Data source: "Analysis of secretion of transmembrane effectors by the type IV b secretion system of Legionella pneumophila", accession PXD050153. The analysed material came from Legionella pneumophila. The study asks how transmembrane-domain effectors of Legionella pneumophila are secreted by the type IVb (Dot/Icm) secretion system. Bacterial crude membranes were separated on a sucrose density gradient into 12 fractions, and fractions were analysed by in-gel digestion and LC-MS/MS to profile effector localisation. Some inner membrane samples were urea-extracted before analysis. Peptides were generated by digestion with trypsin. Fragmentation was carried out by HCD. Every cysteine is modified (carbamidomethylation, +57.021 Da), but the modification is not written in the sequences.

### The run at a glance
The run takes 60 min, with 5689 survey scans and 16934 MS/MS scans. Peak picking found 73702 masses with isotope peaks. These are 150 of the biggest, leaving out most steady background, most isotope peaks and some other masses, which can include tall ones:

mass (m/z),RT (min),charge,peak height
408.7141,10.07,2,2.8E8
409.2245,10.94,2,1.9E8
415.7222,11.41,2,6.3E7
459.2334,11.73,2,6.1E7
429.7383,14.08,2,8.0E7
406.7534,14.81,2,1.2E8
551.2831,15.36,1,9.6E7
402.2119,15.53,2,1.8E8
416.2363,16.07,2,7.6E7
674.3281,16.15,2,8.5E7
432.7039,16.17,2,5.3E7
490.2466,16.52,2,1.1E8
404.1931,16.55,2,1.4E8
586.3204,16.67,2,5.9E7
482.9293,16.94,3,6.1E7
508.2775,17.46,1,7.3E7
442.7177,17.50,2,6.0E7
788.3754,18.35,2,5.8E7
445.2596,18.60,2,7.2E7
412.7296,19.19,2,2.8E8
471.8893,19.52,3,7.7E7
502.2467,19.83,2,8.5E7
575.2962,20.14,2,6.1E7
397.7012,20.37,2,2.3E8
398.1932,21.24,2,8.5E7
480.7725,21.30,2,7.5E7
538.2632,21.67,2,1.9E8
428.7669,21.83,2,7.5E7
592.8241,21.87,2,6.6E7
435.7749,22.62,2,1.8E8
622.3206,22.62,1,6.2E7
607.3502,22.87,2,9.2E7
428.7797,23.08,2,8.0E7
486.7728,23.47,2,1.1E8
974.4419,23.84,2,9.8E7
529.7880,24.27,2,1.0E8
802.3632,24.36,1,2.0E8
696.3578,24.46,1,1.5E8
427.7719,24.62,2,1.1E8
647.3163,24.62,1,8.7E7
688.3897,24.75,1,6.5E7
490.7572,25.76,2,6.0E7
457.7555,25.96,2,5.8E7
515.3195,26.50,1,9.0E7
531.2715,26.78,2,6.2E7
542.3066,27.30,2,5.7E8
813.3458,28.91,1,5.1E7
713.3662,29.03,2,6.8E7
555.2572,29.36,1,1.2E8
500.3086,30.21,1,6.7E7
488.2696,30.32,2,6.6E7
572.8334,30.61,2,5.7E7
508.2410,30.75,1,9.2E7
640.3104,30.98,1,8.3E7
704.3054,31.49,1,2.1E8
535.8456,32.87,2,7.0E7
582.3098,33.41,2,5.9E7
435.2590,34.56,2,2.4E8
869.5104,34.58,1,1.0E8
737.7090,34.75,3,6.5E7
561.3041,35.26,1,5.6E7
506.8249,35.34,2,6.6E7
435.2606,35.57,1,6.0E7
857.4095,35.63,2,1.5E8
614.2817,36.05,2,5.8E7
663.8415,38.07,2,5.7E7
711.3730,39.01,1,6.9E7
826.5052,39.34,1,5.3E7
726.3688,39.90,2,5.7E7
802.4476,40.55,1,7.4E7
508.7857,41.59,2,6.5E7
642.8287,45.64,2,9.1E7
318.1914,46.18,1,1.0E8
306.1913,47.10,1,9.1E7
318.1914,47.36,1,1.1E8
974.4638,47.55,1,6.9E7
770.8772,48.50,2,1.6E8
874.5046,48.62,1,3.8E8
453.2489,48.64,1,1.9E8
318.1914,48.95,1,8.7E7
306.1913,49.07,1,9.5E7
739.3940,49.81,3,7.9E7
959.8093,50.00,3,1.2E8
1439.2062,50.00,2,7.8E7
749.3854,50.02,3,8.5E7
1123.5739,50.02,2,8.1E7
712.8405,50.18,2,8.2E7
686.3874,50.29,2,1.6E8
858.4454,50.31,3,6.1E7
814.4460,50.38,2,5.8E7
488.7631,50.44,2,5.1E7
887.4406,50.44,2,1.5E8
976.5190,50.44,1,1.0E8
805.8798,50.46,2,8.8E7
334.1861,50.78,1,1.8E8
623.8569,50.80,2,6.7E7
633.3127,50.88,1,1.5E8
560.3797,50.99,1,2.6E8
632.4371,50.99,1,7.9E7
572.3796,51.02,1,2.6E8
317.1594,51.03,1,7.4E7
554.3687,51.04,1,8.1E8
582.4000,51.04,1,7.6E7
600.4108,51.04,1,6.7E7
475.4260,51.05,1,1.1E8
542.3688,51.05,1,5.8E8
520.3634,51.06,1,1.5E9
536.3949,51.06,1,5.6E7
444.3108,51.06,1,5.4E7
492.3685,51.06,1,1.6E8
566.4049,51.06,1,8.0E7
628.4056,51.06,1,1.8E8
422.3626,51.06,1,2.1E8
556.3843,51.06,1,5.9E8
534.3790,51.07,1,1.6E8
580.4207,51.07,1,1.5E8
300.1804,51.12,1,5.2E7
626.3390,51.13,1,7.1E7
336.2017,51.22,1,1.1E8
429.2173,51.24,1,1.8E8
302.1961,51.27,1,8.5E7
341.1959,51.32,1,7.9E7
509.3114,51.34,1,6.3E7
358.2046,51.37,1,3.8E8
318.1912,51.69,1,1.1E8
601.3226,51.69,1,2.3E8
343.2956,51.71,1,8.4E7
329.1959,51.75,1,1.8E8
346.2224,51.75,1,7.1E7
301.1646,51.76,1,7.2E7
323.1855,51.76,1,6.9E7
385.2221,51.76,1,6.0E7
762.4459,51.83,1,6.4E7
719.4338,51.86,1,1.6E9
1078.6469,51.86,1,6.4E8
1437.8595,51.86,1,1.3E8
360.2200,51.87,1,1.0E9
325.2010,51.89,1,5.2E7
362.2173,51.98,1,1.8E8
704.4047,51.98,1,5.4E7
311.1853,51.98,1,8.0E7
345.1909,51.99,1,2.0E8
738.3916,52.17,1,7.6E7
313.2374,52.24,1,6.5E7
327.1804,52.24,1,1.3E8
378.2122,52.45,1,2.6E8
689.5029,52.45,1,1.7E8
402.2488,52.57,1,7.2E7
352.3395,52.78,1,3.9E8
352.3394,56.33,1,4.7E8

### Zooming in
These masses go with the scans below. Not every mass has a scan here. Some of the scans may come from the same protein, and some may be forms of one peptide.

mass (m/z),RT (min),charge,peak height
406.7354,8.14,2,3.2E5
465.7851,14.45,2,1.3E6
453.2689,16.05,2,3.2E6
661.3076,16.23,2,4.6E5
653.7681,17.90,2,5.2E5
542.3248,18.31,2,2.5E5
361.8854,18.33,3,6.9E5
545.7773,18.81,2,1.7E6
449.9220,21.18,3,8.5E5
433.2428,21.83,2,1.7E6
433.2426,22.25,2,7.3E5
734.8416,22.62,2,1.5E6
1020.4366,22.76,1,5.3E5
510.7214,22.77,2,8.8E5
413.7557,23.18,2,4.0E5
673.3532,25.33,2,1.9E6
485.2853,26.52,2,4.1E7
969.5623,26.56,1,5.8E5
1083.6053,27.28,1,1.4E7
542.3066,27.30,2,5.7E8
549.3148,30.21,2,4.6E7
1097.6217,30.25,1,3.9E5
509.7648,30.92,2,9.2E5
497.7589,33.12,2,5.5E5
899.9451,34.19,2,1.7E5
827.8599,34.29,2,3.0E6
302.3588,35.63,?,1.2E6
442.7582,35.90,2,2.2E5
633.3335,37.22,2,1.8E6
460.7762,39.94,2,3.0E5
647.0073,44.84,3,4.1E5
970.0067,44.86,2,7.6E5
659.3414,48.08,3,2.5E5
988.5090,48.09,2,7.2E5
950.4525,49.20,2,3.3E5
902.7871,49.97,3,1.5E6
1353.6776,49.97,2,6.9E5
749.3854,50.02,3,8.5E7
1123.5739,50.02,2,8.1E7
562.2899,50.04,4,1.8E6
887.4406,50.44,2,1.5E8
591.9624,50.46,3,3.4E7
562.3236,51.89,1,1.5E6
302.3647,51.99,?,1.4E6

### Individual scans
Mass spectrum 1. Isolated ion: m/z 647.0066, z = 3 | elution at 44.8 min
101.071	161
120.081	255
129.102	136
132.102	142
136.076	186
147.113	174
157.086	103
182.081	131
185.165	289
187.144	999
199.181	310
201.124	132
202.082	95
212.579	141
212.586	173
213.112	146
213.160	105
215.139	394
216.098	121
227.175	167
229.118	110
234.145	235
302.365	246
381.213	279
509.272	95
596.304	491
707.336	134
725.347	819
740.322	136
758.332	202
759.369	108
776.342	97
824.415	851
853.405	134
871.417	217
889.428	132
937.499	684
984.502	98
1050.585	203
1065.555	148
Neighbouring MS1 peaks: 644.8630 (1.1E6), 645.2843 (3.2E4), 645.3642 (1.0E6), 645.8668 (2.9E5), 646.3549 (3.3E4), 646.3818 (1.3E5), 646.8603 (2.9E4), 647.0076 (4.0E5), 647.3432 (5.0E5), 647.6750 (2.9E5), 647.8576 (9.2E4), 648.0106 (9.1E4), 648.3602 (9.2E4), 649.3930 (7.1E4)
Possible identities:
1. TINSGDSTLILVESQFSK [99%]
Protein: CDP-Glycerol:Poly(Glycerophosphate) glycerophosphotransferase (Q9RDZ2)
Assigned peaks: 101.071 Q immonium, 120.081 F immonium, 129.102 y1-H2O, 147.113 y1, 185.165 int(LV-CO), 187.144 a2, 199.181 int(LI-CO), 201.124 int(VE-CO), 202.082 int(NS), 213.160 int(LV), 215.139 b2, 216.098 int(SQ), 227.175 int(LI), 229.118 int(VE), 234.145 y2, 381.213 y3, 509.272 y4, 596.304 y5, 707.336 y6-H2O, 725.347 y6, 758.332 b8-H2O, 776.342 b8, 824.415 y7, 871.417 b9-H2O, 889.428 b9, 937.499 y8, 984.502 b10-H2O, 1050.585 y9

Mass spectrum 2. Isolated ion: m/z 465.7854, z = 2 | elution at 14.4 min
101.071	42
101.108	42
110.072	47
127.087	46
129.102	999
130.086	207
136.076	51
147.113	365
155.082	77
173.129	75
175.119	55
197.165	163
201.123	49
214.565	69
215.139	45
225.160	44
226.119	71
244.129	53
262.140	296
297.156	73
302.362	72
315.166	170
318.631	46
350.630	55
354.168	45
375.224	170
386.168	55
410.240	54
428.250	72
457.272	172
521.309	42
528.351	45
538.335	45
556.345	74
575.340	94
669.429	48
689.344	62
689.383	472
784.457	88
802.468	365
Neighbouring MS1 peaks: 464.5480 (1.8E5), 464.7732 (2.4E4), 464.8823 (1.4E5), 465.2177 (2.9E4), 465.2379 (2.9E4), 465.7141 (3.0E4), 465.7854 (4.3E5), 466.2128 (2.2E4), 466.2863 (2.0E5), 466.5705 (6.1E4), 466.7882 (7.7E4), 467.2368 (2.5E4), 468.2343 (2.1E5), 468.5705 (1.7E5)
Possible identities:
1. KINSIIDK [99%]
Protein: CDP-Glycerol:Poly(Glycerophosphate) glycerophosphotransferase (Q9RDZ2)
Assigned peaks: 101.108 a1, 129.102 y1-H2O, 130.086 y1-NH3, 147.113 y1, 173.129 int(SI-CO), 201.123 int(SI), 225.160 b2-NH3, 244.129 y2-H2O, 262.140 y2, 297.156 int(INS-H2O), 315.166 int(INS), 375.224 y3, 428.250 int(INSI), 457.272 precursor-NH3 2+, 528.351 a5, 538.335 b5-H2O, 556.345 b5, 575.340 y5, 669.429 b6, 689.383 y6, 784.457 b7, 802.468 y7

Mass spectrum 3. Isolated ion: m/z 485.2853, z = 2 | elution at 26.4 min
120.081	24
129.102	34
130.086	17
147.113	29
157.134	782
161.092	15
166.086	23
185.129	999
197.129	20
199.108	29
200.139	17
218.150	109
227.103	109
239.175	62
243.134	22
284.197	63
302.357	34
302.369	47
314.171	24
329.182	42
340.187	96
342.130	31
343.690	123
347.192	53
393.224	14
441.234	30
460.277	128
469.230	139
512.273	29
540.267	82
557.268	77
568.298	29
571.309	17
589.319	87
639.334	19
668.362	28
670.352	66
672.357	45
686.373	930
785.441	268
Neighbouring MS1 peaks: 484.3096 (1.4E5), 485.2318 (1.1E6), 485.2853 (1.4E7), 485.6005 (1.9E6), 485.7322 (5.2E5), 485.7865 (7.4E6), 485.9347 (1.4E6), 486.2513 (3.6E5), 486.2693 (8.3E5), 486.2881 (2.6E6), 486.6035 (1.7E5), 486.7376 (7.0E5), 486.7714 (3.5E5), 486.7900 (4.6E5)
Possible identities:
1. AIVPELEAK [99%]
Protein: Major outer membrane protein (lpg2961, Q5ZRC1)
Assigned peaks: 129.102 y1-H2O, 130.086 y1-NH3, 147.113 y1, 157.134 a2, 185.129 b2, 197.129 int(VP), 199.108 int(PE-CO), 200.139 y2-H2O, 218.150 y2, 227.103 int(PE), 243.134 int(EL), 284.197 b3, 314.171 int(LEA), 329.182 y3-H2O, 340.187 int(PEL), 343.690 y6 2+, 347.192 y3, 393.224 y7 2+, 460.277 y4, 469.230 int(PELE), 540.267 int(PELEA), 571.309 y5-H2O, 589.319 y5, 668.362 y6-H2O, 686.373 y6, 785.441 y7

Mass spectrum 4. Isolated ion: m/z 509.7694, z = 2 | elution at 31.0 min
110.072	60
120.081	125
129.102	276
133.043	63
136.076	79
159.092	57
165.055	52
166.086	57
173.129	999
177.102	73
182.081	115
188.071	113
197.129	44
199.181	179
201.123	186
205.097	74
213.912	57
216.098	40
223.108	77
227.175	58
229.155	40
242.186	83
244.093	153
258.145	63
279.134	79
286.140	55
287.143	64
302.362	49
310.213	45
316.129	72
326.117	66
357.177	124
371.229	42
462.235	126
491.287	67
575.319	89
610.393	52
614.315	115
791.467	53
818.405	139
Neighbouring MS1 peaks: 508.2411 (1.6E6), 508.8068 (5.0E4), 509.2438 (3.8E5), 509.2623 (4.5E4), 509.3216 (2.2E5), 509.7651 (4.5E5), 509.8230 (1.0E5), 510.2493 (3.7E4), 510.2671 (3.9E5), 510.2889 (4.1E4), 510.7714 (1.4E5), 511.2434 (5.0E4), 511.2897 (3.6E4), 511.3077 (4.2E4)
Possible identities:
1. SLNELKEW [90%]
Protein: CDP-Glycerol:Poly(Glycerophosphate) glycerophosphotransferase (Q9RDZ2)
Assigned peaks: 159.092 W immonium, 173.129 a2, 201.123 b2, 205.097 y1, 316.129 y2-H2O, 357.177 int(LNE), 371.229 int(ELK), 462.235 y3, 575.319 y4, 818.405 y6

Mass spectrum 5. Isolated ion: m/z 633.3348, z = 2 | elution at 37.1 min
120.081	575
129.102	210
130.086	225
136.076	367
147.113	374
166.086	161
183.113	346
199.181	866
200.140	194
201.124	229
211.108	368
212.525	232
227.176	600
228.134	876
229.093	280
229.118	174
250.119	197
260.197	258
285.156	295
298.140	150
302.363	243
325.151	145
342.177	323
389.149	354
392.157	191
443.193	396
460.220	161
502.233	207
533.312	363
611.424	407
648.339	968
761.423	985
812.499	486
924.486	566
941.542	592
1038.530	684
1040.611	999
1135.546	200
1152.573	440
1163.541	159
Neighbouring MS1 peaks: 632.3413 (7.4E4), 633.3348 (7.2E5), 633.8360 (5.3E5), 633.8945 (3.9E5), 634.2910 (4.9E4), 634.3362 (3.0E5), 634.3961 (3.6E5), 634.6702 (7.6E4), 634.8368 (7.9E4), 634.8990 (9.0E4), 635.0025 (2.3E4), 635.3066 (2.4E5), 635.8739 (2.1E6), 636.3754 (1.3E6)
Possible identities:
1. INNYIDCLIK [99%]
Protein: CDP-Glycerol:Poly(Glycerophosphate) glycerophosphotransferase (Q9RDZ2)
Assigned peaks: 129.102 y1-H2O, 130.086 y1-NH3, 136.076 Y immonium, 147.113 y1, 199.181 int(LI-CO), 200.140 a2, 201.124 int(ID-CO), 211.108 b2-NH3, 227.176 int(LI), 228.134 b2, 229.093 int(NN), 229.118 int(ID), 260.197 y2, 325.151 b3-NH3, 342.177 b3, 389.149 int(IDC), 392.157 int(NNY), 502.233 int(IDCL), 533.312 y4, 648.339 y5, 761.423 y6, 924.486 y7, 1038.530 y8, 1135.546 y9-NH3, 1152.573 y9

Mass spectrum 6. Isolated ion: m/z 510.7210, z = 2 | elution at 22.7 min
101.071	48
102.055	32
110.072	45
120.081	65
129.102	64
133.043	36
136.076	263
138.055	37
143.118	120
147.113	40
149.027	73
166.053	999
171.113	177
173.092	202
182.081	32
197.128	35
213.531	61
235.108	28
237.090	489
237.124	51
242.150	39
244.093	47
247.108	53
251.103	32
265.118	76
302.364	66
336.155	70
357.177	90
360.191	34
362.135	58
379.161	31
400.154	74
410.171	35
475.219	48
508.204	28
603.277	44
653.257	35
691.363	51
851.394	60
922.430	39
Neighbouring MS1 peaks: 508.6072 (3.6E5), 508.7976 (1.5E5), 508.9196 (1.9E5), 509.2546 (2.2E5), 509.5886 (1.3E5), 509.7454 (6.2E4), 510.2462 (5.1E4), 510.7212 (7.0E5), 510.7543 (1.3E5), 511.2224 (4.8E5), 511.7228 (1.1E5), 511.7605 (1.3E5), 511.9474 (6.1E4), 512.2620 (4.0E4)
Possible identities:
1. LGADYTYAM[Oxidation] [99%]
Protein: Major outer membrane protein (lpg2961, Q5ZRC1)
Assigned peaks: 102.055 y1-CH4SO, 136.076 Y immonium, 143.118 a2, 166.053 y1, 171.113 b2, 173.092 y2-CH4SO, 235.108 int(YA), 237.090 y2, 237.124 int(YT-CO), 242.150 b3, 244.093 int(GAD), 247.108 int(YT-H2O), 265.118 int(YT), 336.155 y3-CH4SO, 357.177 b4, 400.154 y3, 603.277 b6-H2O

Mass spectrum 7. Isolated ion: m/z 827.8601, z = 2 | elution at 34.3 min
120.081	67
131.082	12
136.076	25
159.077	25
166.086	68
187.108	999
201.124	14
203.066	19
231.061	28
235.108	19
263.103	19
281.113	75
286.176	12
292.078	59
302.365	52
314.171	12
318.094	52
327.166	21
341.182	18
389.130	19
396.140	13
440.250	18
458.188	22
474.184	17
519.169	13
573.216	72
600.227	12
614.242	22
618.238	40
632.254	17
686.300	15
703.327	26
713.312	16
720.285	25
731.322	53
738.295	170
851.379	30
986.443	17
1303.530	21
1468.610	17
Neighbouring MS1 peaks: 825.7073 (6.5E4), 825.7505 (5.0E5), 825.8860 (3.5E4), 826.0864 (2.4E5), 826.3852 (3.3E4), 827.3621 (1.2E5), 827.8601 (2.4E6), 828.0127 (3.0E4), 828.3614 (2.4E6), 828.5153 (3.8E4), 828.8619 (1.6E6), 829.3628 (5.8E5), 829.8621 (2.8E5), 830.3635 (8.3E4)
Possible identities: unidentified

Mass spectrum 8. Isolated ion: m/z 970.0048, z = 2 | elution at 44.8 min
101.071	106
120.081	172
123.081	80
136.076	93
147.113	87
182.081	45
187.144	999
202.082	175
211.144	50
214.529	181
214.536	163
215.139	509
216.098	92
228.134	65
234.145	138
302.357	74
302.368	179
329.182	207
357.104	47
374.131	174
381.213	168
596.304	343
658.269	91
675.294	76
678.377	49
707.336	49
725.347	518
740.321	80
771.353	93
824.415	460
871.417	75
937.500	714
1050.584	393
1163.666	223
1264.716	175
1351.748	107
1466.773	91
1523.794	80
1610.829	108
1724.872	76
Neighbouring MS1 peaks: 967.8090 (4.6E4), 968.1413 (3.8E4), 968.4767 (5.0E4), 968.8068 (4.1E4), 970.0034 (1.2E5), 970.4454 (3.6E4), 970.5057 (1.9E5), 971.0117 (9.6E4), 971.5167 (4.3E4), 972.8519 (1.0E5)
The same neutral mass as scan 1, in a different charge state and at about the same time. The peaks in common include scan 1's y1, y2, y3, y5, y6, y7, y8 and y9.
Possible identities:
1. TINSGDSTLILVESQFSK [99%]
Protein: CDP-Glycerol:Poly(Glycerophosphate) glycerophosphotransferase (Q9RDZ2)
Assigned peaks: 101.071 Q immonium, 120.081 F immonium, 147.113 y1, 187.144 a2, 202.082 int(NS), 215.139 b2, 216.098 int(SQ), 228.134 int(IN), 234.145 y2, 329.182 b3, 374.131 int(NSGD), 381.213 y3, 596.304 y5, 658.269 b7-NH3, 675.294 b7, 707.336 y6-H2O, 725.347 y6, 824.415 y7, 871.417 b9-H2O, 937.500 y8, 1050.584 y9, 1163.666 y10, 1264.716 y11, 1351.748 y12, 1466.773 y13, 1523.794 y14, 1610.829 y15, 1724.872 y16

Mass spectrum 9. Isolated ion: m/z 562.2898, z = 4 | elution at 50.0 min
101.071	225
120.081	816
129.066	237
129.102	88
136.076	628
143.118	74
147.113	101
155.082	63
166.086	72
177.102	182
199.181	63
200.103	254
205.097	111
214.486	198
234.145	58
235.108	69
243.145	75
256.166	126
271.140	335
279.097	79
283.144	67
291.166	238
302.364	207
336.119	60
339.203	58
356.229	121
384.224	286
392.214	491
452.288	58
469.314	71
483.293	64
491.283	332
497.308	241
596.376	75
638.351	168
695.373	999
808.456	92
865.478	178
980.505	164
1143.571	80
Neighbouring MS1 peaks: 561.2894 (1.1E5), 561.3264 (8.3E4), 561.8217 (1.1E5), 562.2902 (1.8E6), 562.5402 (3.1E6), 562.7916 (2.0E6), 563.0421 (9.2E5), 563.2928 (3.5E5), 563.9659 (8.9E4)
Possible identities:
1. GAAAILVGTSDFYDGIGFVTGSK [99%]
Protein: Major outer membrane protein (lpg2961, Q5ZRC1)
Assigned peaks: 101.071 a2, 120.081 F immonium, 129.066 b2, 129.102 y1-H2O, 136.076 Y immonium, 147.113 y1, 177.102 int(GF-CO), 200.103 b3, 205.097 int(GF), 234.145 y2, 243.145 a4, 256.166 int(AAI), 271.140 b4, 279.097 int(YD), 291.166 y3, 336.119 int(YDG), 356.229 a5, 384.224 b5, 392.214 y4, 469.314 a6, 491.283 y5, 497.308 b6, 596.376 b7, 638.351 y6, 695.373 y7, 808.456 y8, 865.478 y9, 980.505 y10, 1143.571 y11

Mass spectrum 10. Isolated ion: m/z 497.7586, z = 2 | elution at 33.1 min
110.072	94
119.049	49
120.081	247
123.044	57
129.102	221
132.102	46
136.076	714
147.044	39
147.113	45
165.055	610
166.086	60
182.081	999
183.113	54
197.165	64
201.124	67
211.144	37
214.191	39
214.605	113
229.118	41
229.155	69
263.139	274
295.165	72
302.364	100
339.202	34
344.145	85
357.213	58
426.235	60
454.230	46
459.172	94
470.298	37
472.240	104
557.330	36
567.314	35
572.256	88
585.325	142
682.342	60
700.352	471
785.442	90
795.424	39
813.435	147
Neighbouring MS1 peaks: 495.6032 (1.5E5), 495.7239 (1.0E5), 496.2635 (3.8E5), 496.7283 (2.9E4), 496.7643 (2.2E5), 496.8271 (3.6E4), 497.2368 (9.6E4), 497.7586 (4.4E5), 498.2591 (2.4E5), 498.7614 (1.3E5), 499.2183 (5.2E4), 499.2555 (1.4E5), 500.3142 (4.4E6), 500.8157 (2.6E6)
Possible identities:
1. KLDDLDLY [99%]
Protein: CDP-Glycerol:Poly(Glycerophosphate) glycerophosphotransferase (Q9RDZ2)
Assigned peaks: 136.076 Y immonium, 182.081 y1, 201.124 int(LD-CO), 214.191 a2, 229.118 int(LD), 295.165 y2, 339.202 b3-H2O, 344.145 int(LDD), 357.213 b3, 454.230 b4-H2O, 459.172 int(DDLD), 472.240 b4, 557.330 a5, 567.314 b5-H2O, 585.325 b5, 682.342 b6-H2O, 700.352 b6, 785.442 a7, 795.424 b7-H2O, 813.435 b7

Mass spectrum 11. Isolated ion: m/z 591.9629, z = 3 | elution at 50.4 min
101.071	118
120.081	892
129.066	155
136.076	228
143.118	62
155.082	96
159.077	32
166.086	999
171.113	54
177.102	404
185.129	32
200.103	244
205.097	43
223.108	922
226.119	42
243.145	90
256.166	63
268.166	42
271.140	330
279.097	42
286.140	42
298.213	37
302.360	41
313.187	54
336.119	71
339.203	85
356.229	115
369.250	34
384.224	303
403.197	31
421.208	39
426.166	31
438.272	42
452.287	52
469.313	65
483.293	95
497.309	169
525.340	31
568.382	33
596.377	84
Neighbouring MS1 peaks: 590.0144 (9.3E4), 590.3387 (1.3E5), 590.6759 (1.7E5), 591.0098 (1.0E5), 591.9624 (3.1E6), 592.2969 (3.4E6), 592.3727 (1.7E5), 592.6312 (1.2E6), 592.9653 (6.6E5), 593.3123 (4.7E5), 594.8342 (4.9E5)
Relative to scan 9, the neutral mass is about 472.26 Da lighter. Recurring here: that scan's b2, b3, b4, b5, b6 and b7. Moved by the same mass: scan 9's y6 to 166.086 (y1 here), y7 to 223.108 (y2 here).
Possible identities:
1. GAAAILVGTSDFYDGIGF [90%]
Protein: Major outer membrane protein (lpg2961, Q5ZRC1)
Assigned peaks: 101.071 a2, 120.081 F immonium, 129.066 b2, 136.076 Y immonium, 143.118 int(GI-CO), 159.077 int(GT), 166.086 y1, 171.113 int(GI), 185.129 int(AI), 200.103 b3, 205.097 y2-H2O, 223.108 y2, 243.145 a4, 256.166 int(AAI), 271.140 b4, 279.097 int(YD), 286.140 int(DGI), 298.213 int(AIL), 336.119 int(YDG), 356.229 a5, 369.250 int(AAIL), 384.224 b5, 426.166 int(DFY), 469.313 a6, 497.309 b6, 568.382 a7, 596.377 b7

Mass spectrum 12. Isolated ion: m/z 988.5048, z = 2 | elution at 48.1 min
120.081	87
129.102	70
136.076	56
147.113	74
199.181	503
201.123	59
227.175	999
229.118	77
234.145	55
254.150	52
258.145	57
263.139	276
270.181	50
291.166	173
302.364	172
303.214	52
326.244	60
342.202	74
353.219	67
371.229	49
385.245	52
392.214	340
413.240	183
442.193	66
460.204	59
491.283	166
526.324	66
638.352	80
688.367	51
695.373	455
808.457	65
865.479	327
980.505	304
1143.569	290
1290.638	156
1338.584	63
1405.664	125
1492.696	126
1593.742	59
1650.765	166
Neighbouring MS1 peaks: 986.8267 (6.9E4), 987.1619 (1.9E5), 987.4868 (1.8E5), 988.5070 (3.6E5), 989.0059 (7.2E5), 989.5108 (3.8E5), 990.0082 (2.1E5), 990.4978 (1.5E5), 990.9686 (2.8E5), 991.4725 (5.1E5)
Relative to scan 9, this peptide measures about 270.14 Da lighter. The peaks in common include scan 9's y4, y5, y6, y7, y8, y9, y10 and y11. Shifted by that mass: scan 9's b6 to 227.175 (b2 here), b7 to 326.244 (b3 here).
Possible identities:
1. ILVGTSDFYDGIGFVTGSK [99%]
Protein: Major outer membrane protein (lpg2961, Q5ZRC1)
Assigned peaks: 120.081 F immonium, 129.102 y1-H2O, 136.076 Y immonium, 147.113 y1, 199.181 a2, 201.123 int(VT), 227.175 b2, 234.145 y2, 258.145 int(VGT), 270.181 int(LVG), 291.166 y3, 326.244 b3, 371.229 int(LVGT), 392.214 y4, 491.283 y5, 638.352 y6, 695.373 y7, 808.457 y8, 865.479 y9, 980.505 y10, 1143.569 y11, 1290.638 y12, 1405.664 y13, 1492.696 y14, 1593.742 y15, 1650.765 y16

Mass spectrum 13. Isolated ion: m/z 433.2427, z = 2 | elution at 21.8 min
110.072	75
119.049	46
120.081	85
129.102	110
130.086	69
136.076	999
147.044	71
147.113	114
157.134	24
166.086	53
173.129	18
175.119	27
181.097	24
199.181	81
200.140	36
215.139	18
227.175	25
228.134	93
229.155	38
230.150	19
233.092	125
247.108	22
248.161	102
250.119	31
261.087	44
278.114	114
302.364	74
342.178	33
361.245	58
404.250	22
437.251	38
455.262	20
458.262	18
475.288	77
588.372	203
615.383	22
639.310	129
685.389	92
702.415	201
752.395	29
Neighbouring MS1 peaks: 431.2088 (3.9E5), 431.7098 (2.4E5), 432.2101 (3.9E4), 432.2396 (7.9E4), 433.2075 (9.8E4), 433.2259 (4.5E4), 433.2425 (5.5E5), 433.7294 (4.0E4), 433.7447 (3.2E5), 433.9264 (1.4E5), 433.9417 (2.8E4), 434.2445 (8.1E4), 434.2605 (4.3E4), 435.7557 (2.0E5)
Possible identities:
1. YNLNLTK [99%]
Protein: CDP-Glycerol:Poly(Glycerophosphate) glycerophosphotransferase (Q9RDZ2)
Assigned peaks: 129.102 y1-H2O, 130.086 y1-NH3, 136.076 Y immonium, 147.113 y1, 200.140 int(NL-CO), 215.139 int(LT), 228.134 int(NL), 230.150 y2-H2O, 248.161 y2, 250.119 a2, 261.087 b2-NH3, 278.114 b2, 342.178 int(NLN), 361.245 y3, 455.262 int(NLNL), 458.262 y4-NH3, 475.288 y4, 588.372 y5, 685.389 y6-NH3, 702.415 y6

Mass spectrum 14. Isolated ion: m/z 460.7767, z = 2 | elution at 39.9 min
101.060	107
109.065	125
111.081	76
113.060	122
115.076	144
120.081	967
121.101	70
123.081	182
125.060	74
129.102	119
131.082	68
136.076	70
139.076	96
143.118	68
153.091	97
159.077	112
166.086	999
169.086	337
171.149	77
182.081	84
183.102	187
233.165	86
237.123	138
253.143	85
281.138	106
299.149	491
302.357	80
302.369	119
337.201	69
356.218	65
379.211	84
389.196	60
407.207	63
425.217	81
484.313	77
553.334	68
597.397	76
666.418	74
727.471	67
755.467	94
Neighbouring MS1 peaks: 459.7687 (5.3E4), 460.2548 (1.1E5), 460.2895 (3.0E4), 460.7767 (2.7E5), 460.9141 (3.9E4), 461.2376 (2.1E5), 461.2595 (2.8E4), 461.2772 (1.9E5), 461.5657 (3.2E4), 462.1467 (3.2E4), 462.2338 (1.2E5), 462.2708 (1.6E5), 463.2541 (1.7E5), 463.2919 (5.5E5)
Possible identities:
1. KIELISAF [98%]
Protein: O-acetyltransferase (lag-1, Q8KMM3)
Assigned peaks: 120.081 F immonium, 166.086 y1, 237.123 y2, 356.218 int(IEL), 484.313 b4, 597.397 b5, 666.418 b6-H2O, 727.471 a7, 755.467 b7

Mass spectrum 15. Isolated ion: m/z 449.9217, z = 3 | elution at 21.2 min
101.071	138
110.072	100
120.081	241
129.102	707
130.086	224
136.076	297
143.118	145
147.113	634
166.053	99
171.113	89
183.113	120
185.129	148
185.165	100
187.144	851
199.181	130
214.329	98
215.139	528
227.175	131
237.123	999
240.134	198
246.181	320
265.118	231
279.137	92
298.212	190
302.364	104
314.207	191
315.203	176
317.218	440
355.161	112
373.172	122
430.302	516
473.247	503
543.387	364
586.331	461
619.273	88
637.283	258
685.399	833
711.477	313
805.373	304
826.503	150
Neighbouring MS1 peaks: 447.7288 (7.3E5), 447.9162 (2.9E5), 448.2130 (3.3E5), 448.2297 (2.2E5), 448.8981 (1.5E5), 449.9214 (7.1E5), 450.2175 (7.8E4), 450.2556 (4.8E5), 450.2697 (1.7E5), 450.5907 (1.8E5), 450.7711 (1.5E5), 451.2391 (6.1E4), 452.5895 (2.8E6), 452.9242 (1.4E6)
Possible identities:
1. TYEKDPAIIAVK [99%]
Protein: CDP-Glycerol:Poly(Glycerophosphate) glycerophosphotransferase (Q9RDZ2)
Assigned peaks: 129.102 y1-H2O, 130.086 y1-NH3, 136.076 Y immonium, 143.118 int(AV-CO), 147.113 y1, 171.113 int(AV), 185.129 int(AI), 199.181 int(II-CO), 227.175 int(II), 237.123 a2, 246.181 y2, 265.118 b2, 298.212 int(AII), 317.218 y3, 355.161 int(EKD-H2O), 373.172 int(EKD), 430.302 y4, 543.387 y5, 619.273 b5-H2O, 637.283 b5, 711.477 y7, 805.373 b7, 826.503 y8

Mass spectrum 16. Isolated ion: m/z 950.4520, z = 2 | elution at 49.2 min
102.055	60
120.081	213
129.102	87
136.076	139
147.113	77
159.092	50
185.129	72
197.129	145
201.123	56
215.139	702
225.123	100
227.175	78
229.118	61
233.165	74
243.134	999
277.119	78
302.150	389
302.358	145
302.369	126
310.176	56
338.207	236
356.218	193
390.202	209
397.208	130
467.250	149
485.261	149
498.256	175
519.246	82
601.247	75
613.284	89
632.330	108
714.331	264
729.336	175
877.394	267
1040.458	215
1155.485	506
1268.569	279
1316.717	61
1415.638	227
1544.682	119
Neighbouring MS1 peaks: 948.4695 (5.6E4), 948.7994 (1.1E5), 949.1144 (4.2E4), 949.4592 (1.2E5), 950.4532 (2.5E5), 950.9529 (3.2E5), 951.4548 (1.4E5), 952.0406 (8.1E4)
Possible identities:
1. EILEFIDYYTDTSYK [99%]
Protein: CDP-Glycerol:Poly(Glycerophosphate) glycerophosphotransferase (Q9RDZ2)
Assigned peaks: 102.055 a1, 120.081 F immonium, 129.102 y1-H2O, 136.076 Y immonium, 147.113 y1, 201.123 int(ID-CO), 215.139 a2, 225.123 b2-H2O, 227.175 int(IL), 229.118 int(ID), 243.134 b2, 277.119 int(EF), 310.176 y2, 338.207 b3-H2O, 356.218 b3, 390.202 int(LEF), 397.208 y3, 467.250 b4-H2O, 485.261 b4, 498.256 y4, 613.284 y5, 632.330 b5, 714.331 y6, 877.394 y7, 1040.458 y8, 1155.485 y9, 1268.569 y10, 1415.638 y11, 1544.682 y12

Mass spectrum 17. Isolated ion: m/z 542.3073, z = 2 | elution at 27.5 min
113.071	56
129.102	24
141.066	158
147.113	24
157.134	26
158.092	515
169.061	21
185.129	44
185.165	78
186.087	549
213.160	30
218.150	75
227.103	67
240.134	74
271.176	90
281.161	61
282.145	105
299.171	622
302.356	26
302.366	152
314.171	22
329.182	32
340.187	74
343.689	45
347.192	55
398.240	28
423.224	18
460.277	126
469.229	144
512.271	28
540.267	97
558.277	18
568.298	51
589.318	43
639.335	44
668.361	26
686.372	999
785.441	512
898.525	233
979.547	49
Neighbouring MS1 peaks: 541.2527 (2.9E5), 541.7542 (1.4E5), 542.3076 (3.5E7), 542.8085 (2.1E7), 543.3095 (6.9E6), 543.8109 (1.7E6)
Compared with scan 3, the neutral mass is about 114.04 Da heavier. Recurring here: that scan's y1, y2, y3, y4, y5, y6, y6 2+ and y7. Shifted by that mass: scan 3's b2 to 299.171 (b3 here), b3 to 398.240 (b4 here).
Possible identities:
1. NAIVPELEAK [99%]
Protein: Major outer membrane protein (lpg2961, Q5ZRC1)
Assigned peaks: 129.102 y1-H2O, 147.113 y1, 157.134 int(AI-CO), 158.092 a2, 169.061 b2-NH3, 185.129 int(AI), 185.165 int(IV-CO), 186.087 b2, 213.160 int(IV), 218.150 y2, 227.103 int(PE), 271.176 a3, 281.161 b3-H2O, 282.145 b3-NH3, 299.171 b3, 314.171 int(LEA), 329.182 y3-H2O, 340.187 int(PEL), 343.689 y6 2+, 347.192 y3, 398.240 b4, 460.277 y4, 469.229 int(PELE), 540.267 int(PELEA), 589.318 y5, 668.361 y6-H2O, 686.372 y6, 785.441 y7, 898.525 y8

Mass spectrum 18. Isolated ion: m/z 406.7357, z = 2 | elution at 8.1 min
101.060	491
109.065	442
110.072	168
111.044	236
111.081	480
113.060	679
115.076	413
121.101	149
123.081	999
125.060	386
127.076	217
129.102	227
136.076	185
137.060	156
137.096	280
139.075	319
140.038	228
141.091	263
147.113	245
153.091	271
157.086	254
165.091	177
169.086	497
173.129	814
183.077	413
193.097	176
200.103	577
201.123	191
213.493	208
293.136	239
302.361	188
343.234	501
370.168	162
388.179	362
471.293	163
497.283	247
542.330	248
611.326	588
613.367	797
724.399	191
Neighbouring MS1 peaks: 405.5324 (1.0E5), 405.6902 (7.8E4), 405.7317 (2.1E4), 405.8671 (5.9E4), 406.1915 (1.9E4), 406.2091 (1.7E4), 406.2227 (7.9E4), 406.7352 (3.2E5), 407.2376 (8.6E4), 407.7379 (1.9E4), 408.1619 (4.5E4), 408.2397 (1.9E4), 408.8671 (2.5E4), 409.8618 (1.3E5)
Possible identities:
1. AQAAGAPVK [90%]
Protein: Ubiquinol-cytochrome c reductase iron-sulfur subunit (petA, Q5ZS14)
Assigned peaks: 129.102 y1-H2O, 147.113 y1, 183.077 b2-NH3, 200.103 b2, 343.234 y3, 471.293 y5, 542.330 y6, 613.367 y7, 724.399 y8-NH3

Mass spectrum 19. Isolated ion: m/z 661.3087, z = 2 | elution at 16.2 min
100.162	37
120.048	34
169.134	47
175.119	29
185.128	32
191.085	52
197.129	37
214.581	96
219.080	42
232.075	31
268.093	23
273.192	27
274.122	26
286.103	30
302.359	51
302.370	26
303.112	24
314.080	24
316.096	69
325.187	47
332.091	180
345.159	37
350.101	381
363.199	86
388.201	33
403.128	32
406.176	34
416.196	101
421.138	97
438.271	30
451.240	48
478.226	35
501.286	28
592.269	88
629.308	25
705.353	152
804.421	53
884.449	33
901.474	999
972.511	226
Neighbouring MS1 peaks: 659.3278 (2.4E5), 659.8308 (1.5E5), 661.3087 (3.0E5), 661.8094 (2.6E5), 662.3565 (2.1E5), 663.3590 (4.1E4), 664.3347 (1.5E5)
Possible identities:
1. DSM[Oxidation]APVLNDSTR [99%]
Protein: CDP-Glycerol:Poly(Glycerophosphate) glycerophosphotransferase (Q9RDZ2)
Assigned peaks: 169.134 int(PV-CO), 175.119 y1, 191.085 int(M[Oxidation]A-CO), 197.129 int(PV), 219.080 int(M[Oxidation]A), 286.103 b3-CH4SO, 332.091 b3-H2O, 350.101 b3, 363.199 y3, 403.128 b4-H2O, 421.138 b4, 451.240 y8 2+, 478.226 y4, 592.269 y5, 629.308 precursor-CH4SO 2+, 705.353 y6, 804.421 y7, 884.449 y8-NH3, 901.474 y8, 972.511 y9

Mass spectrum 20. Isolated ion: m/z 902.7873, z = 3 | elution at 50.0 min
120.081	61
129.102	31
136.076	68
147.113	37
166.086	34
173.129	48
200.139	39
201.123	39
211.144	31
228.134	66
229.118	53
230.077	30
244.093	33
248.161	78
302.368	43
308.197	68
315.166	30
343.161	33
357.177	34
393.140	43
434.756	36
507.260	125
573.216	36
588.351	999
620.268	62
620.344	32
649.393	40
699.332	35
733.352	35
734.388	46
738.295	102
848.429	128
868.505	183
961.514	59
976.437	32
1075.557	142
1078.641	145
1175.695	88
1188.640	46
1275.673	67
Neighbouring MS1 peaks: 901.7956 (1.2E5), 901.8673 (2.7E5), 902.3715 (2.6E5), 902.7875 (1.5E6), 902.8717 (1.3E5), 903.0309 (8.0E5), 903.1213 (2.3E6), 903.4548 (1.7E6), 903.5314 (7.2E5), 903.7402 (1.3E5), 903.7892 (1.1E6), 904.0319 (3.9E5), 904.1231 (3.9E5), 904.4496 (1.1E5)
Possible identities:
1. YGGDAGVLDQIDNLSINLNNICVTK [99%]
Protein: CDP-Glycerol:Poly(Glycerophosphate) glycerophosphotransferase (Q9RDZ2)
Assigned peaks: 129.102 y1-H2O, 136.076 Y immonium, 147.113 y1, 228.134 int(AGV), 230.077 int(GGD), 244.093 int(GDA), 248.161 y2, 315.166 int(NLS), 343.161 int(IDN), 357.177 int(LDQ), 393.140 b4, 507.260 y4, 620.268 b7, 620.344 y5, 733.352 b8, 734.388 y6, 848.429 y7, 961.514 y8, 976.437 b10, 1075.557 y9, 1188.640 y10, 1275.673 y11

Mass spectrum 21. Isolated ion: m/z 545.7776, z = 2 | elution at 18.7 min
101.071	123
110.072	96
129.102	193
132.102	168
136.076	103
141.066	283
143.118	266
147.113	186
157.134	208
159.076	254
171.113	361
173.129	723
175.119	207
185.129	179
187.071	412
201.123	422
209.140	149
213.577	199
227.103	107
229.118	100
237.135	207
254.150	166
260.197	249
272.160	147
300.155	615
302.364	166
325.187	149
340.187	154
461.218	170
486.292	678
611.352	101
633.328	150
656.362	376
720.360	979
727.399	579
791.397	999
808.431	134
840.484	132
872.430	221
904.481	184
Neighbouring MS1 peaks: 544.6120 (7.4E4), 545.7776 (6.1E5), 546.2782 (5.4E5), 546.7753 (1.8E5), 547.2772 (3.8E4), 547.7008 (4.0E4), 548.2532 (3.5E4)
Possible identities:
1. ADLASM[Oxidation]PELK [99%]
Protein: O-acetyltransferase (lag-1, Q8KMM3)
Assigned peaks: 129.102 y1-H2O, 147.113 y1, 157.134 int(LA-CO), 159.076 a2, 185.129 int(LA), 187.071 b2, 201.123 int(DL-CO), 227.103 int(PE), 229.118 int(DL), 260.197 y2, 272.160 a3, 300.155 b3, 340.187 int(PEL), 486.292 y4, 633.328 y5, 656.362 y6-CH4SO, 720.360 y6, 727.399 y7-CH4SO, 791.397 y7, 840.484 y8-CH4SO, 904.481 y8

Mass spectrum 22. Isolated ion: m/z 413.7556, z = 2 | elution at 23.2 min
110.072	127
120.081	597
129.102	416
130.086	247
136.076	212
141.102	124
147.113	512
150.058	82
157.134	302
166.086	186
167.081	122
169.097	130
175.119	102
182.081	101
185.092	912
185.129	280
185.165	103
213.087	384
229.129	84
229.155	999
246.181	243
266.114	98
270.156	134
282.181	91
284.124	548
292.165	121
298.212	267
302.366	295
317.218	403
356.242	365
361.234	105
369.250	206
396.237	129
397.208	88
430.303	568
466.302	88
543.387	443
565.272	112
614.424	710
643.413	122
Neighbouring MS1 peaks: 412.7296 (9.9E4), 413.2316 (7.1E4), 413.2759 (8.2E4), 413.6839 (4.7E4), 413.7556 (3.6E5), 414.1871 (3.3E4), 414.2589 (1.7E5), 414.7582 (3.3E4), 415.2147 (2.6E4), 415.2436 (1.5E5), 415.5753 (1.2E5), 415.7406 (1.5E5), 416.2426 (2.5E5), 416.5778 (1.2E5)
Relative to scan 15, the neutral mass is about 521.25 Da lighter. The peaks in common include scan 15's y1, y2, y3, y4 and y5. Shifted by that mass: that scan's b7 to 284.124 (b3 here).
Possible identities:
1. DPAIIAVK [99%]
Protein: CDP-Glycerol:Poly(Glycerophosphate) glycerophosphotransferase (Q9RDZ2)
Assigned peaks: 129.102 y1-H2O, 130.086 y1-NH3, 141.102 int(PA-CO), 147.113 y1, 157.134 int(AI-CO), 169.097 int(PA), 185.092 a2, 185.129 int(AI), 213.087 b2, 229.155 y2-NH3, 246.181 y2, 266.114 b3-H2O, 282.181 int(PAI), 284.124 b3, 298.212 int(AII), 317.218 y3, 356.242 y7 2+, 369.250 int(AIIA), 397.208 b4, 430.303 y4, 466.302 int(PAIIA), 543.387 y5, 614.424 y6

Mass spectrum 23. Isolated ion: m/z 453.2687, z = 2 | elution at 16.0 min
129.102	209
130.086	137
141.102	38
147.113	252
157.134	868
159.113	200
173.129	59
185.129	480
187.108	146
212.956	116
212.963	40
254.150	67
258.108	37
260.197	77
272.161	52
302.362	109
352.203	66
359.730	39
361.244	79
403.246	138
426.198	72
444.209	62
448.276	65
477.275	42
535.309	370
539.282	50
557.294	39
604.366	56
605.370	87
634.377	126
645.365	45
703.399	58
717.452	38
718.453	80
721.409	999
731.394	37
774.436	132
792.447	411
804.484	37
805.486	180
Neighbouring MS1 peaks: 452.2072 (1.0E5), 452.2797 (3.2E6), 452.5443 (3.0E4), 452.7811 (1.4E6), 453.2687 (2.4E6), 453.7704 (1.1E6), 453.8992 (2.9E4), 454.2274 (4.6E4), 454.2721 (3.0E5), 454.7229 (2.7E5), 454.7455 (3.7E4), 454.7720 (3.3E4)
Possible identities:
1. LASVSSTIK [99%]
Protein: CDP-Glycerol:Poly(Glycerophosphate) glycerophosphotransferase (Q9RDZ2)
Assigned peaks: 129.102 y1-H2O, 130.086 y1-NH3, 147.113 y1, 157.134 a2, 159.113 int(SV-CO), 185.129 b2, 187.108 int(SV), 254.150 b3-H2O, 260.197 y2, 272.161 b3, 352.203 y7-H2O 2+, 361.244 y3, 448.276 y4, 535.309 y5, 634.377 y6, 703.399 y7-H2O, 721.409 y7, 774.436 y8-H2O, 792.447 y8

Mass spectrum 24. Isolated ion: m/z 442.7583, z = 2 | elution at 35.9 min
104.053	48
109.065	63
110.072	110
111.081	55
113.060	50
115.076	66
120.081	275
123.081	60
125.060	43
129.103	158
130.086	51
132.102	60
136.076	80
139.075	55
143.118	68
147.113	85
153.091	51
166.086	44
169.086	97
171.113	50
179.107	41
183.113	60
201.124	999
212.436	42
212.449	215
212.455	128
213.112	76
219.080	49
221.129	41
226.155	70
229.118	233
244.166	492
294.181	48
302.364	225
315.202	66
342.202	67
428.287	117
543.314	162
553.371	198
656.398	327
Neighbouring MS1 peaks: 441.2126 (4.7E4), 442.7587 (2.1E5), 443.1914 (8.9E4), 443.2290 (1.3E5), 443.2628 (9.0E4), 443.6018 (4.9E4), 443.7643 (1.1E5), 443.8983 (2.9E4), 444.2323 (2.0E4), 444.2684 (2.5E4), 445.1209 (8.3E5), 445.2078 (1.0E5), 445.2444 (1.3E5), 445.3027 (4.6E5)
Possible identities:
1. DLLDLAPK [99%]
Protein: CDP-Glycerol:Poly(Glycerophosphate) glycerophosphotransferase (Q9RDZ2)
Assigned peaks: 129.103 y1-H2O, 130.086 y1-NH3, 147.113 y1, 201.124 a2, 226.155 y2-H2O, 229.118 b2, 244.166 y2, 315.202 y3, 342.202 b3, 428.287 y4, 543.314 y5, 656.398 y6

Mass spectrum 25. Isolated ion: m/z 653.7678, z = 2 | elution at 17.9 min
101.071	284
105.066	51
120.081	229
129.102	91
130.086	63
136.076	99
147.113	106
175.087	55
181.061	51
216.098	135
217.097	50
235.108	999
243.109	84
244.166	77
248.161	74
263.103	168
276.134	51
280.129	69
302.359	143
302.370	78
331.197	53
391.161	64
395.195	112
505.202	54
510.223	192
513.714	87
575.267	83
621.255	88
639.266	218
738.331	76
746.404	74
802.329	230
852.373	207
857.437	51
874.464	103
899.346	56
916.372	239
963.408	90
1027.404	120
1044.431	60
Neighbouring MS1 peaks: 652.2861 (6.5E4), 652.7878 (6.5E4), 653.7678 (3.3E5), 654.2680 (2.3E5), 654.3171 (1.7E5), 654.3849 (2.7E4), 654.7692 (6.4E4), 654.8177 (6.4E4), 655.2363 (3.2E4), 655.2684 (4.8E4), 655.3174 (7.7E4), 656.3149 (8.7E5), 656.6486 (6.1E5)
Possible identities:
1. DFQNYEDM[Oxidation]TK [99%]
Protein: CDP-Glycerol:Poly(Glycerophosphate) glycerophosphotransferase (Q9RDZ2)
Assigned peaks: 101.071 Q immonium, 120.081 F immonium, 129.102 y1-H2O, 130.086 y1-NH3, 136.076 Y immonium, 147.113 y1, 235.108 a2, 243.109 int(QN), 248.161 y2, 263.103 b2, 276.134 int(FQ), 331.197 y3-CH4SO, 391.161 b3, 395.195 y3, 505.202 b4, 510.223 y4, 513.714 y8-H2O 2+, 575.267 y5-CH4SO, 621.255 y5-H2O, 639.266 y5, 738.331 y6-CH4SO, 802.329 y6, 852.373 y7-CH4SO, 899.346 y7-NH3, 916.372 y7, 1027.404 y8-NH3, 1044.431 y8

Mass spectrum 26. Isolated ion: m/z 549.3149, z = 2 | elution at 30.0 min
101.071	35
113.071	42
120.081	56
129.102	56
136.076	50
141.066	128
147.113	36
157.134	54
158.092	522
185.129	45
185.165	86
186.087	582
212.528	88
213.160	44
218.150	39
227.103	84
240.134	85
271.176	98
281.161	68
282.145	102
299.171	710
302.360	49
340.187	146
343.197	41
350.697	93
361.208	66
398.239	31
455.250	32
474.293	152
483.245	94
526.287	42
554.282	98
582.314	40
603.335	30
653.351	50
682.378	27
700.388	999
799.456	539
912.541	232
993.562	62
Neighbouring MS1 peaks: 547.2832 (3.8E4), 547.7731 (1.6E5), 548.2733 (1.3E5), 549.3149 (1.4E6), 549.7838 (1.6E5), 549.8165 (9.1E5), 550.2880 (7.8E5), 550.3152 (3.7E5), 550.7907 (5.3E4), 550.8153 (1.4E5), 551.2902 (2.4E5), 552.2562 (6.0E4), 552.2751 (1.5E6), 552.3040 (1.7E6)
Against scan 17, the neutral mass is about 14.02 Da heavier. Recurring here: that scan's b2, b3, b4, y1 and y2. Shifted by that mass, divided by the ion's charge: scan 17's y3 to 361.208, y4 to 474.293, y5 to 603.335, y6 to 700.388, y6 2+ to 350.697.
Possible identities:
1. NAIVPELE[Methyl]AK [90%]
Protein: Major outer membrane protein (lpg2961, Q5ZRC1)
Assigned peaks: 129.102 y1-H2O, 147.113 y1, 157.134 int(AI-CO), 158.092 a2, 185.129 int(AI), 185.165 int(IV-CO), 186.087 b2, 213.160 int(IV), 218.150 y2, 227.103 int(PE), 271.176 a3, 281.161 b3-H2O, 282.145 b3-NH3, 299.171 b3, 340.187 int(PEL), 343.197 y3-H2O, 350.697 y6 2+, 361.208 y3, 398.239 b4, 474.293 y4, 483.245 int(PELE[Methyl]), 554.282 int(PELE[Methyl]A), 603.335 y5, 682.378 y6-H2O, 700.388 y6, 799.456 y7, 912.541 y8

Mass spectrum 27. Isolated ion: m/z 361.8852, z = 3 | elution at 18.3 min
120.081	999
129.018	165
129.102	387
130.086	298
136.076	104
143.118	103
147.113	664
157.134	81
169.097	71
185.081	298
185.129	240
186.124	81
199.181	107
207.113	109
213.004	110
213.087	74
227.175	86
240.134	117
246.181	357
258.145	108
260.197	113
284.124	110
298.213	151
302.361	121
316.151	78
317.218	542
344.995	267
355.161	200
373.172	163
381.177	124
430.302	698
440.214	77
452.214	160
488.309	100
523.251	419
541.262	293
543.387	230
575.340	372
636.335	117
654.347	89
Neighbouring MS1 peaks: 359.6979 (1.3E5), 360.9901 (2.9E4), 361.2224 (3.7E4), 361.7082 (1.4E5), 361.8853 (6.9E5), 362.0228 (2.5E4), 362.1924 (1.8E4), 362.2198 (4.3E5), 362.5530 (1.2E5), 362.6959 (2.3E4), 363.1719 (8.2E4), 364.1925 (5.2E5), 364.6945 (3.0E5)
Against scan 22, the neutral mass is about 257.14 Da heavier. Shared peaks include scan 22's y1, y2, y3, y4 and y5. Moved by the same mass: scan 22's b3 to 541.262 (b5 here), b4 to 654.347 (b6 here).
Possible identities:
1. EKDPAIIAVK [99%]
Protein: CDP-Glycerol:Poly(Glycerophosphate) glycerophosphotransferase (Q9RDZ2)
Assigned peaks: 129.102 y1-H2O, 130.086 y1-NH3, 147.113 y1, 157.134 int(AI-CO), 169.097 int(PA), 185.129 int(AI), 199.181 int(II-CO), 213.087 int(DP), 227.175 int(II), 240.134 b2-H2O, 246.181 y2, 258.145 b2, 284.124 int(DPA), 298.213 int(AII), 317.218 y3, 355.161 b3-H2O, 373.172 b3, 430.302 y4, 452.214 b4-H2O, 523.251 b5-H2O, 541.262 b5, 543.387 y5, 636.335 b6-H2O, 654.347 b6

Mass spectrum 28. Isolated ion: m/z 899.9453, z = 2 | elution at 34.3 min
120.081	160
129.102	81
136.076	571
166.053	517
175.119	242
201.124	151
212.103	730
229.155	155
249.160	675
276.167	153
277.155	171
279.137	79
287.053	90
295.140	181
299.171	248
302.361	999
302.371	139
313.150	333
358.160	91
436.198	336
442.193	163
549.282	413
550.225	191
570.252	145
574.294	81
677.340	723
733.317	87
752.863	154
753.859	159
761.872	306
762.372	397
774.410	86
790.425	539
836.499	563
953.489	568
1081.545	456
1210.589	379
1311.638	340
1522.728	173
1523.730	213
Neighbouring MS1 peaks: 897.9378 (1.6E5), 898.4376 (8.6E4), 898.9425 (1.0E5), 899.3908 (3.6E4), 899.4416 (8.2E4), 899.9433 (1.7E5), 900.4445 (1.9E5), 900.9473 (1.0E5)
Possible identities:
1. YLPNTEQYIQLCTR [99%]
Protein: CDP-Glycerol:Poly(Glycerophosphate) glycerophosphotransferase (Q9RDZ2)
Assigned peaks: 136.076 Y immonium, 175.119 y1, 212.103 int(PN), 249.160 a2, 276.167 y2, 277.155 b2, 295.140 int(PNT-H2O), 313.150 int(PNT), 436.198 y3, 442.193 int(PNTE), 549.282 y4, 570.252 int(PNTEQ), 677.340 y5, 733.317 int(PNTEQY), 752.863 y12-H2O 2+, 761.872 y12 2+, 762.372 y12 2+ M+1, 790.425 y6, 953.489 y7, 1081.545 y8, 1210.589 y9, 1311.638 y10, 1522.728 y12, 1523.730 b12

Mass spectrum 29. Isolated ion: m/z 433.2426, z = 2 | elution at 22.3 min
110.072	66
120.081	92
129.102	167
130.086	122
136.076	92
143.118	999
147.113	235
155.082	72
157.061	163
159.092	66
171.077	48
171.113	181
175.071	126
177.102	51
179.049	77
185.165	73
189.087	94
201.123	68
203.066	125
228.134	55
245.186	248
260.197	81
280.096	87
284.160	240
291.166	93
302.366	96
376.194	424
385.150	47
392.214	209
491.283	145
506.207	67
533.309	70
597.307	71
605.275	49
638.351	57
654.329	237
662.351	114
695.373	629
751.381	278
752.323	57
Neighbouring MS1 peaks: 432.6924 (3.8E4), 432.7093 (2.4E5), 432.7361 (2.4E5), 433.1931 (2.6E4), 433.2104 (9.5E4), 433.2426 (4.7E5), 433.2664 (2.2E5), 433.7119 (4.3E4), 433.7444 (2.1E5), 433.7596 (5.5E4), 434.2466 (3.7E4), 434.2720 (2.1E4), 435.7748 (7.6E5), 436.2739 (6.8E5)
Against scan 12, the neutral mass is about 1110.52 Da lighter. Shared peaks include that scan's y1, y3, y4, y5, y6 and y7.
Possible identities:
1. GIGFVTGSK [99%]
Protein: Major outer membrane protein (lpg2961, Q5ZRC1)
Assigned peaks: 120.081 F immonium, 129.102 y1-H2O, 130.086 y1-NH3, 143.118 a2, 147.113 y1, 171.113 b2, 201.123 int(VT), 228.134 b3, 291.166 y3, 392.214 y4, 491.283 y5, 638.351 y6, 695.373 y7

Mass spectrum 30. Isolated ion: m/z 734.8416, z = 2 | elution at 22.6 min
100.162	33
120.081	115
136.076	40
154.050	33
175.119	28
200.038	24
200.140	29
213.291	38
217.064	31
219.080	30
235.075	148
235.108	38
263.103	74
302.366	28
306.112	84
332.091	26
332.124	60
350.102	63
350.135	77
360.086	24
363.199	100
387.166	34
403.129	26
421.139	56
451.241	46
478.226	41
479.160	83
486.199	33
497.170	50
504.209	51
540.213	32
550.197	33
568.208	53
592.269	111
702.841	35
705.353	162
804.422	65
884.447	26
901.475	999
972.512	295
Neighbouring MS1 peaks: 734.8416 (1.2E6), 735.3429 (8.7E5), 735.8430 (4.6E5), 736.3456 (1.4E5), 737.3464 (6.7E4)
Against scan 19, this peptide measures about 147.07 Da heavier. Recurring here: scan 19's y3, y4, y5, y6, y7, y8, y8 2+ and y9. Moved by the same mass: scan 19's b3 to 497.170 (b4 here), b4 to 568.208 (b5 here).
Possible identities:
1. FDSM[Oxidation]APVLNDSTR [99%]
Protein: CDP-Glycerol:Poly(Glycerophosphate) glycerophosphotransferase (Q9RDZ2)
Assigned peaks: 120.081 F immonium, 175.119 y1, 217.064 int(SM[Oxidation]-H2O), 219.080 int(M[Oxidation]A), 235.075 int(SM[Oxidation]), 235.108 a2, 263.103 b2, 306.112 int(SM[Oxidation]A), 332.091 int(DSM[Oxidation]-H2O), 332.124 b3-H2O, 350.102 int(DSM[Oxidation]), 350.135 b3, 363.199 y3, 421.139 int(DSM[Oxidation]A), 451.241 y8 2+, 478.226 y4, 479.160 b4-H2O, 497.170 b4, 504.209 b5-CH4SO, 540.213 a5, 550.197 b5-H2O, 568.208 b5, 592.269 y5, 702.841 precursor-CH4SO 2+, 705.353 y6, 804.422 y7, 884.447 y8-NH3, 901.475 y8, 972.512 y9

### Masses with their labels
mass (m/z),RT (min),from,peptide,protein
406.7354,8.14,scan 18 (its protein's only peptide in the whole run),AQAAGAPVK,petA (rests on one peptide)
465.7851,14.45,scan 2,KINSIIDK,CDP-Glycerol:Poly(Glycerophosphate) glycerophosphotransferase (Q9RDZ2)
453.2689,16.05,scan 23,LASVSSTIK,CDP-Glycerol:Poly(Glycerophosphate) glycerophosphotransferase (Q9RDZ2)
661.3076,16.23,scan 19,DSM[Oxidation]APVLNDSTR,CDP-Glycerol:Poly(Glycerophosphate) glycerophosphotransferase (Q9RDZ2)
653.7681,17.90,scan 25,DFQNYEDM[Oxidation]TK,CDP-Glycerol:Poly(Glycerophosphate) glycerophosphotransferase (Q9RDZ2)
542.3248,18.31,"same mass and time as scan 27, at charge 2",EKDPAIIAVK,CDP-Glycerol:Poly(Glycerophosphate) glycerophosphotransferase (Q9RDZ2)
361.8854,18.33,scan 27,EKDPAIIAVK,CDP-Glycerol:Poly(Glycerophosphate) glycerophosphotransferase (Q9RDZ2)
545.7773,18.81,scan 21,ADLASM[Oxidation]PELK,lag-1
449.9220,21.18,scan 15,TYEKDPAIIAVK,CDP-Glycerol:Poly(Glycerophosphate) glycerophosphotransferase (Q9RDZ2)
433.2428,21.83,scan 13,YNLNLTK,CDP-Glycerol:Poly(Glycerophosphate) glycerophosphotransferase (Q9RDZ2)
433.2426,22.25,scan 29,GIGFVTGSK,Major outer membrane protein (Q5ZRC1)
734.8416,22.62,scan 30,FDSM[Oxidation]APVLNDSTR,CDP-Glycerol:Poly(Glycerophosphate) glycerophosphotransferase (Q9RDZ2)
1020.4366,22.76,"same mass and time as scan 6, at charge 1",LGADYTYAM[Oxidation],Major outer membrane protein (Q5ZRC1)
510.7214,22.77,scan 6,LGADYTYAM[Oxidation],Major outer membrane protein (Q5ZRC1)
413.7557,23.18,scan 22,DPAIIAVK,CDP-Glycerol:Poly(Glycerophosphate) glycerophosphotransferase (Q9RDZ2)
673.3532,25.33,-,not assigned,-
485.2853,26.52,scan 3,AIVPELEAK,Major outer membrane protein (Q5ZRC1)
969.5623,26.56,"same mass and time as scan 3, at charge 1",AIVPELEAK,Major outer membrane protein (Q5ZRC1)
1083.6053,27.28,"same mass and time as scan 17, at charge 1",NAIVPELEAK,Major outer membrane protein (Q5ZRC1)
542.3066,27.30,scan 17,NAIVPELEAK,Major outer membrane protein (Q5ZRC1)
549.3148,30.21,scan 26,NAIVPELE[Methyl]AK,Major outer membrane protein (Q5ZRC1)
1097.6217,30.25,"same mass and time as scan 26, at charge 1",NAIVPELE[Methyl]AK,Major outer membrane protein (Q5ZRC1)
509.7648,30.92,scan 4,SLNELKEW,CDP-Glycerol:Poly(Glycerophosphate) glycerophosphotransferase (Q9RDZ2)
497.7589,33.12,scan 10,KLDDLDLY,CDP-Glycerol:Poly(Glycerophosphate) glycerophosphotransferase (Q9RDZ2)
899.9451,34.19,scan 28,YLPNTEQYIQLCTR,CDP-Glycerol:Poly(Glycerophosphate) glycerophosphotransferase (Q9RDZ2)
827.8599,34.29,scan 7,not assigned,-
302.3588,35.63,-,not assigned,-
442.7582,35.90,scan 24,DLLDLAPK,CDP-Glycerol:Poly(Glycerophosphate) glycerophosphotransferase (Q9RDZ2)
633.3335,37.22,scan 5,INNYIDCLIK,CDP-Glycerol:Poly(Glycerophosphate) glycerophosphotransferase (Q9RDZ2)
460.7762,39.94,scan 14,KIELISAF,lag-1
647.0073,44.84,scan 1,TINSGDSTLILVESQFSK,CDP-Glycerol:Poly(Glycerophosphate) glycerophosphotransferase (Q9RDZ2)
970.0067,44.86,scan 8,TINSGDSTLILVESQFSK,CDP-Glycerol:Poly(Glycerophosphate) glycerophosphotransferase (Q9RDZ2)
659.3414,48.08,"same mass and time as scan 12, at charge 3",ILVGTSDFYDGIGFVTGSK,Major outer membrane protein (Q5ZRC1)
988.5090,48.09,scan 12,ILVGTSDFYDGIGFVTGSK,Major outer membrane protein (Q5ZRC1)
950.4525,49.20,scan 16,EILEFIDYYTDTSYK,CDP-Glycerol:Poly(Glycerophosphate) glycerophosphotransferase (Q9RDZ2)
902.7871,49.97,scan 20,YGGDAGVLDQIDNLSINLNNICVTK,CDP-Glycerol:Poly(Glycerophosphate) glycerophosphotransferase (Q9RDZ2)
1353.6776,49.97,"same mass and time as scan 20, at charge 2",YGGDAGVLDQIDNLSINLNNICVTK,CDP-Glycerol:Poly(Glycerophosphate) glycerophosphotransferase (Q9RDZ2)
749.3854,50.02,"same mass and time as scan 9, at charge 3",GAAAILVGTSDFYDGIGFVTGSK,Major outer membrane protein (Q5ZRC1)
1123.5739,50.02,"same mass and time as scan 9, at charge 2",GAAAILVGTSDFYDGIGFVTGSK,Major outer membrane protein (Q5ZRC1)
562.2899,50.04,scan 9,GAAAILVGTSDFYDGIGFVTGSK,Major outer membrane protein (Q5ZRC1)
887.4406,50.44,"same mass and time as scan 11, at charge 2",GAAAILVGTSDFYDGIGF,Major outer membrane protein (Q5ZRC1)
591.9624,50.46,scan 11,GAAAILVGTSDFYDGIGF,Major outer membrane protein (Q5ZRC1)
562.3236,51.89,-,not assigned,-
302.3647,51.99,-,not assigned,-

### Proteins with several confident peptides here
- Scans 1, 2, 4, 5, 8, 10, 13, 15, 16, 19, 20, 22, 23, 24, 25, 27, 28 and 30: 17 peptides of CDP-Glycerol:Poly(Glycerophosphate) glycerophosphotransferase (Q9RDZ2). These scans cover residues 40-53, 65-89, 127-134, 140-161, 257-264, 268-285, 306-318, 327-333, 351-360, 412-420, 441-460 and 496-505 of its 505 residues.
- Scans 3, 6, 9, 11, 12, 17, 26 and 29: 7 peptides of Major outer membrane protein (lpg2961, Q5ZRC1). These scans cover residues 200-241 of its 288 residues.
- Scans 14 and 21: 2 peptides of O-acetyltransferase (lag-1, Q8KMM3). These scans cover residues 102-111 and 273-280 of its 357 residues.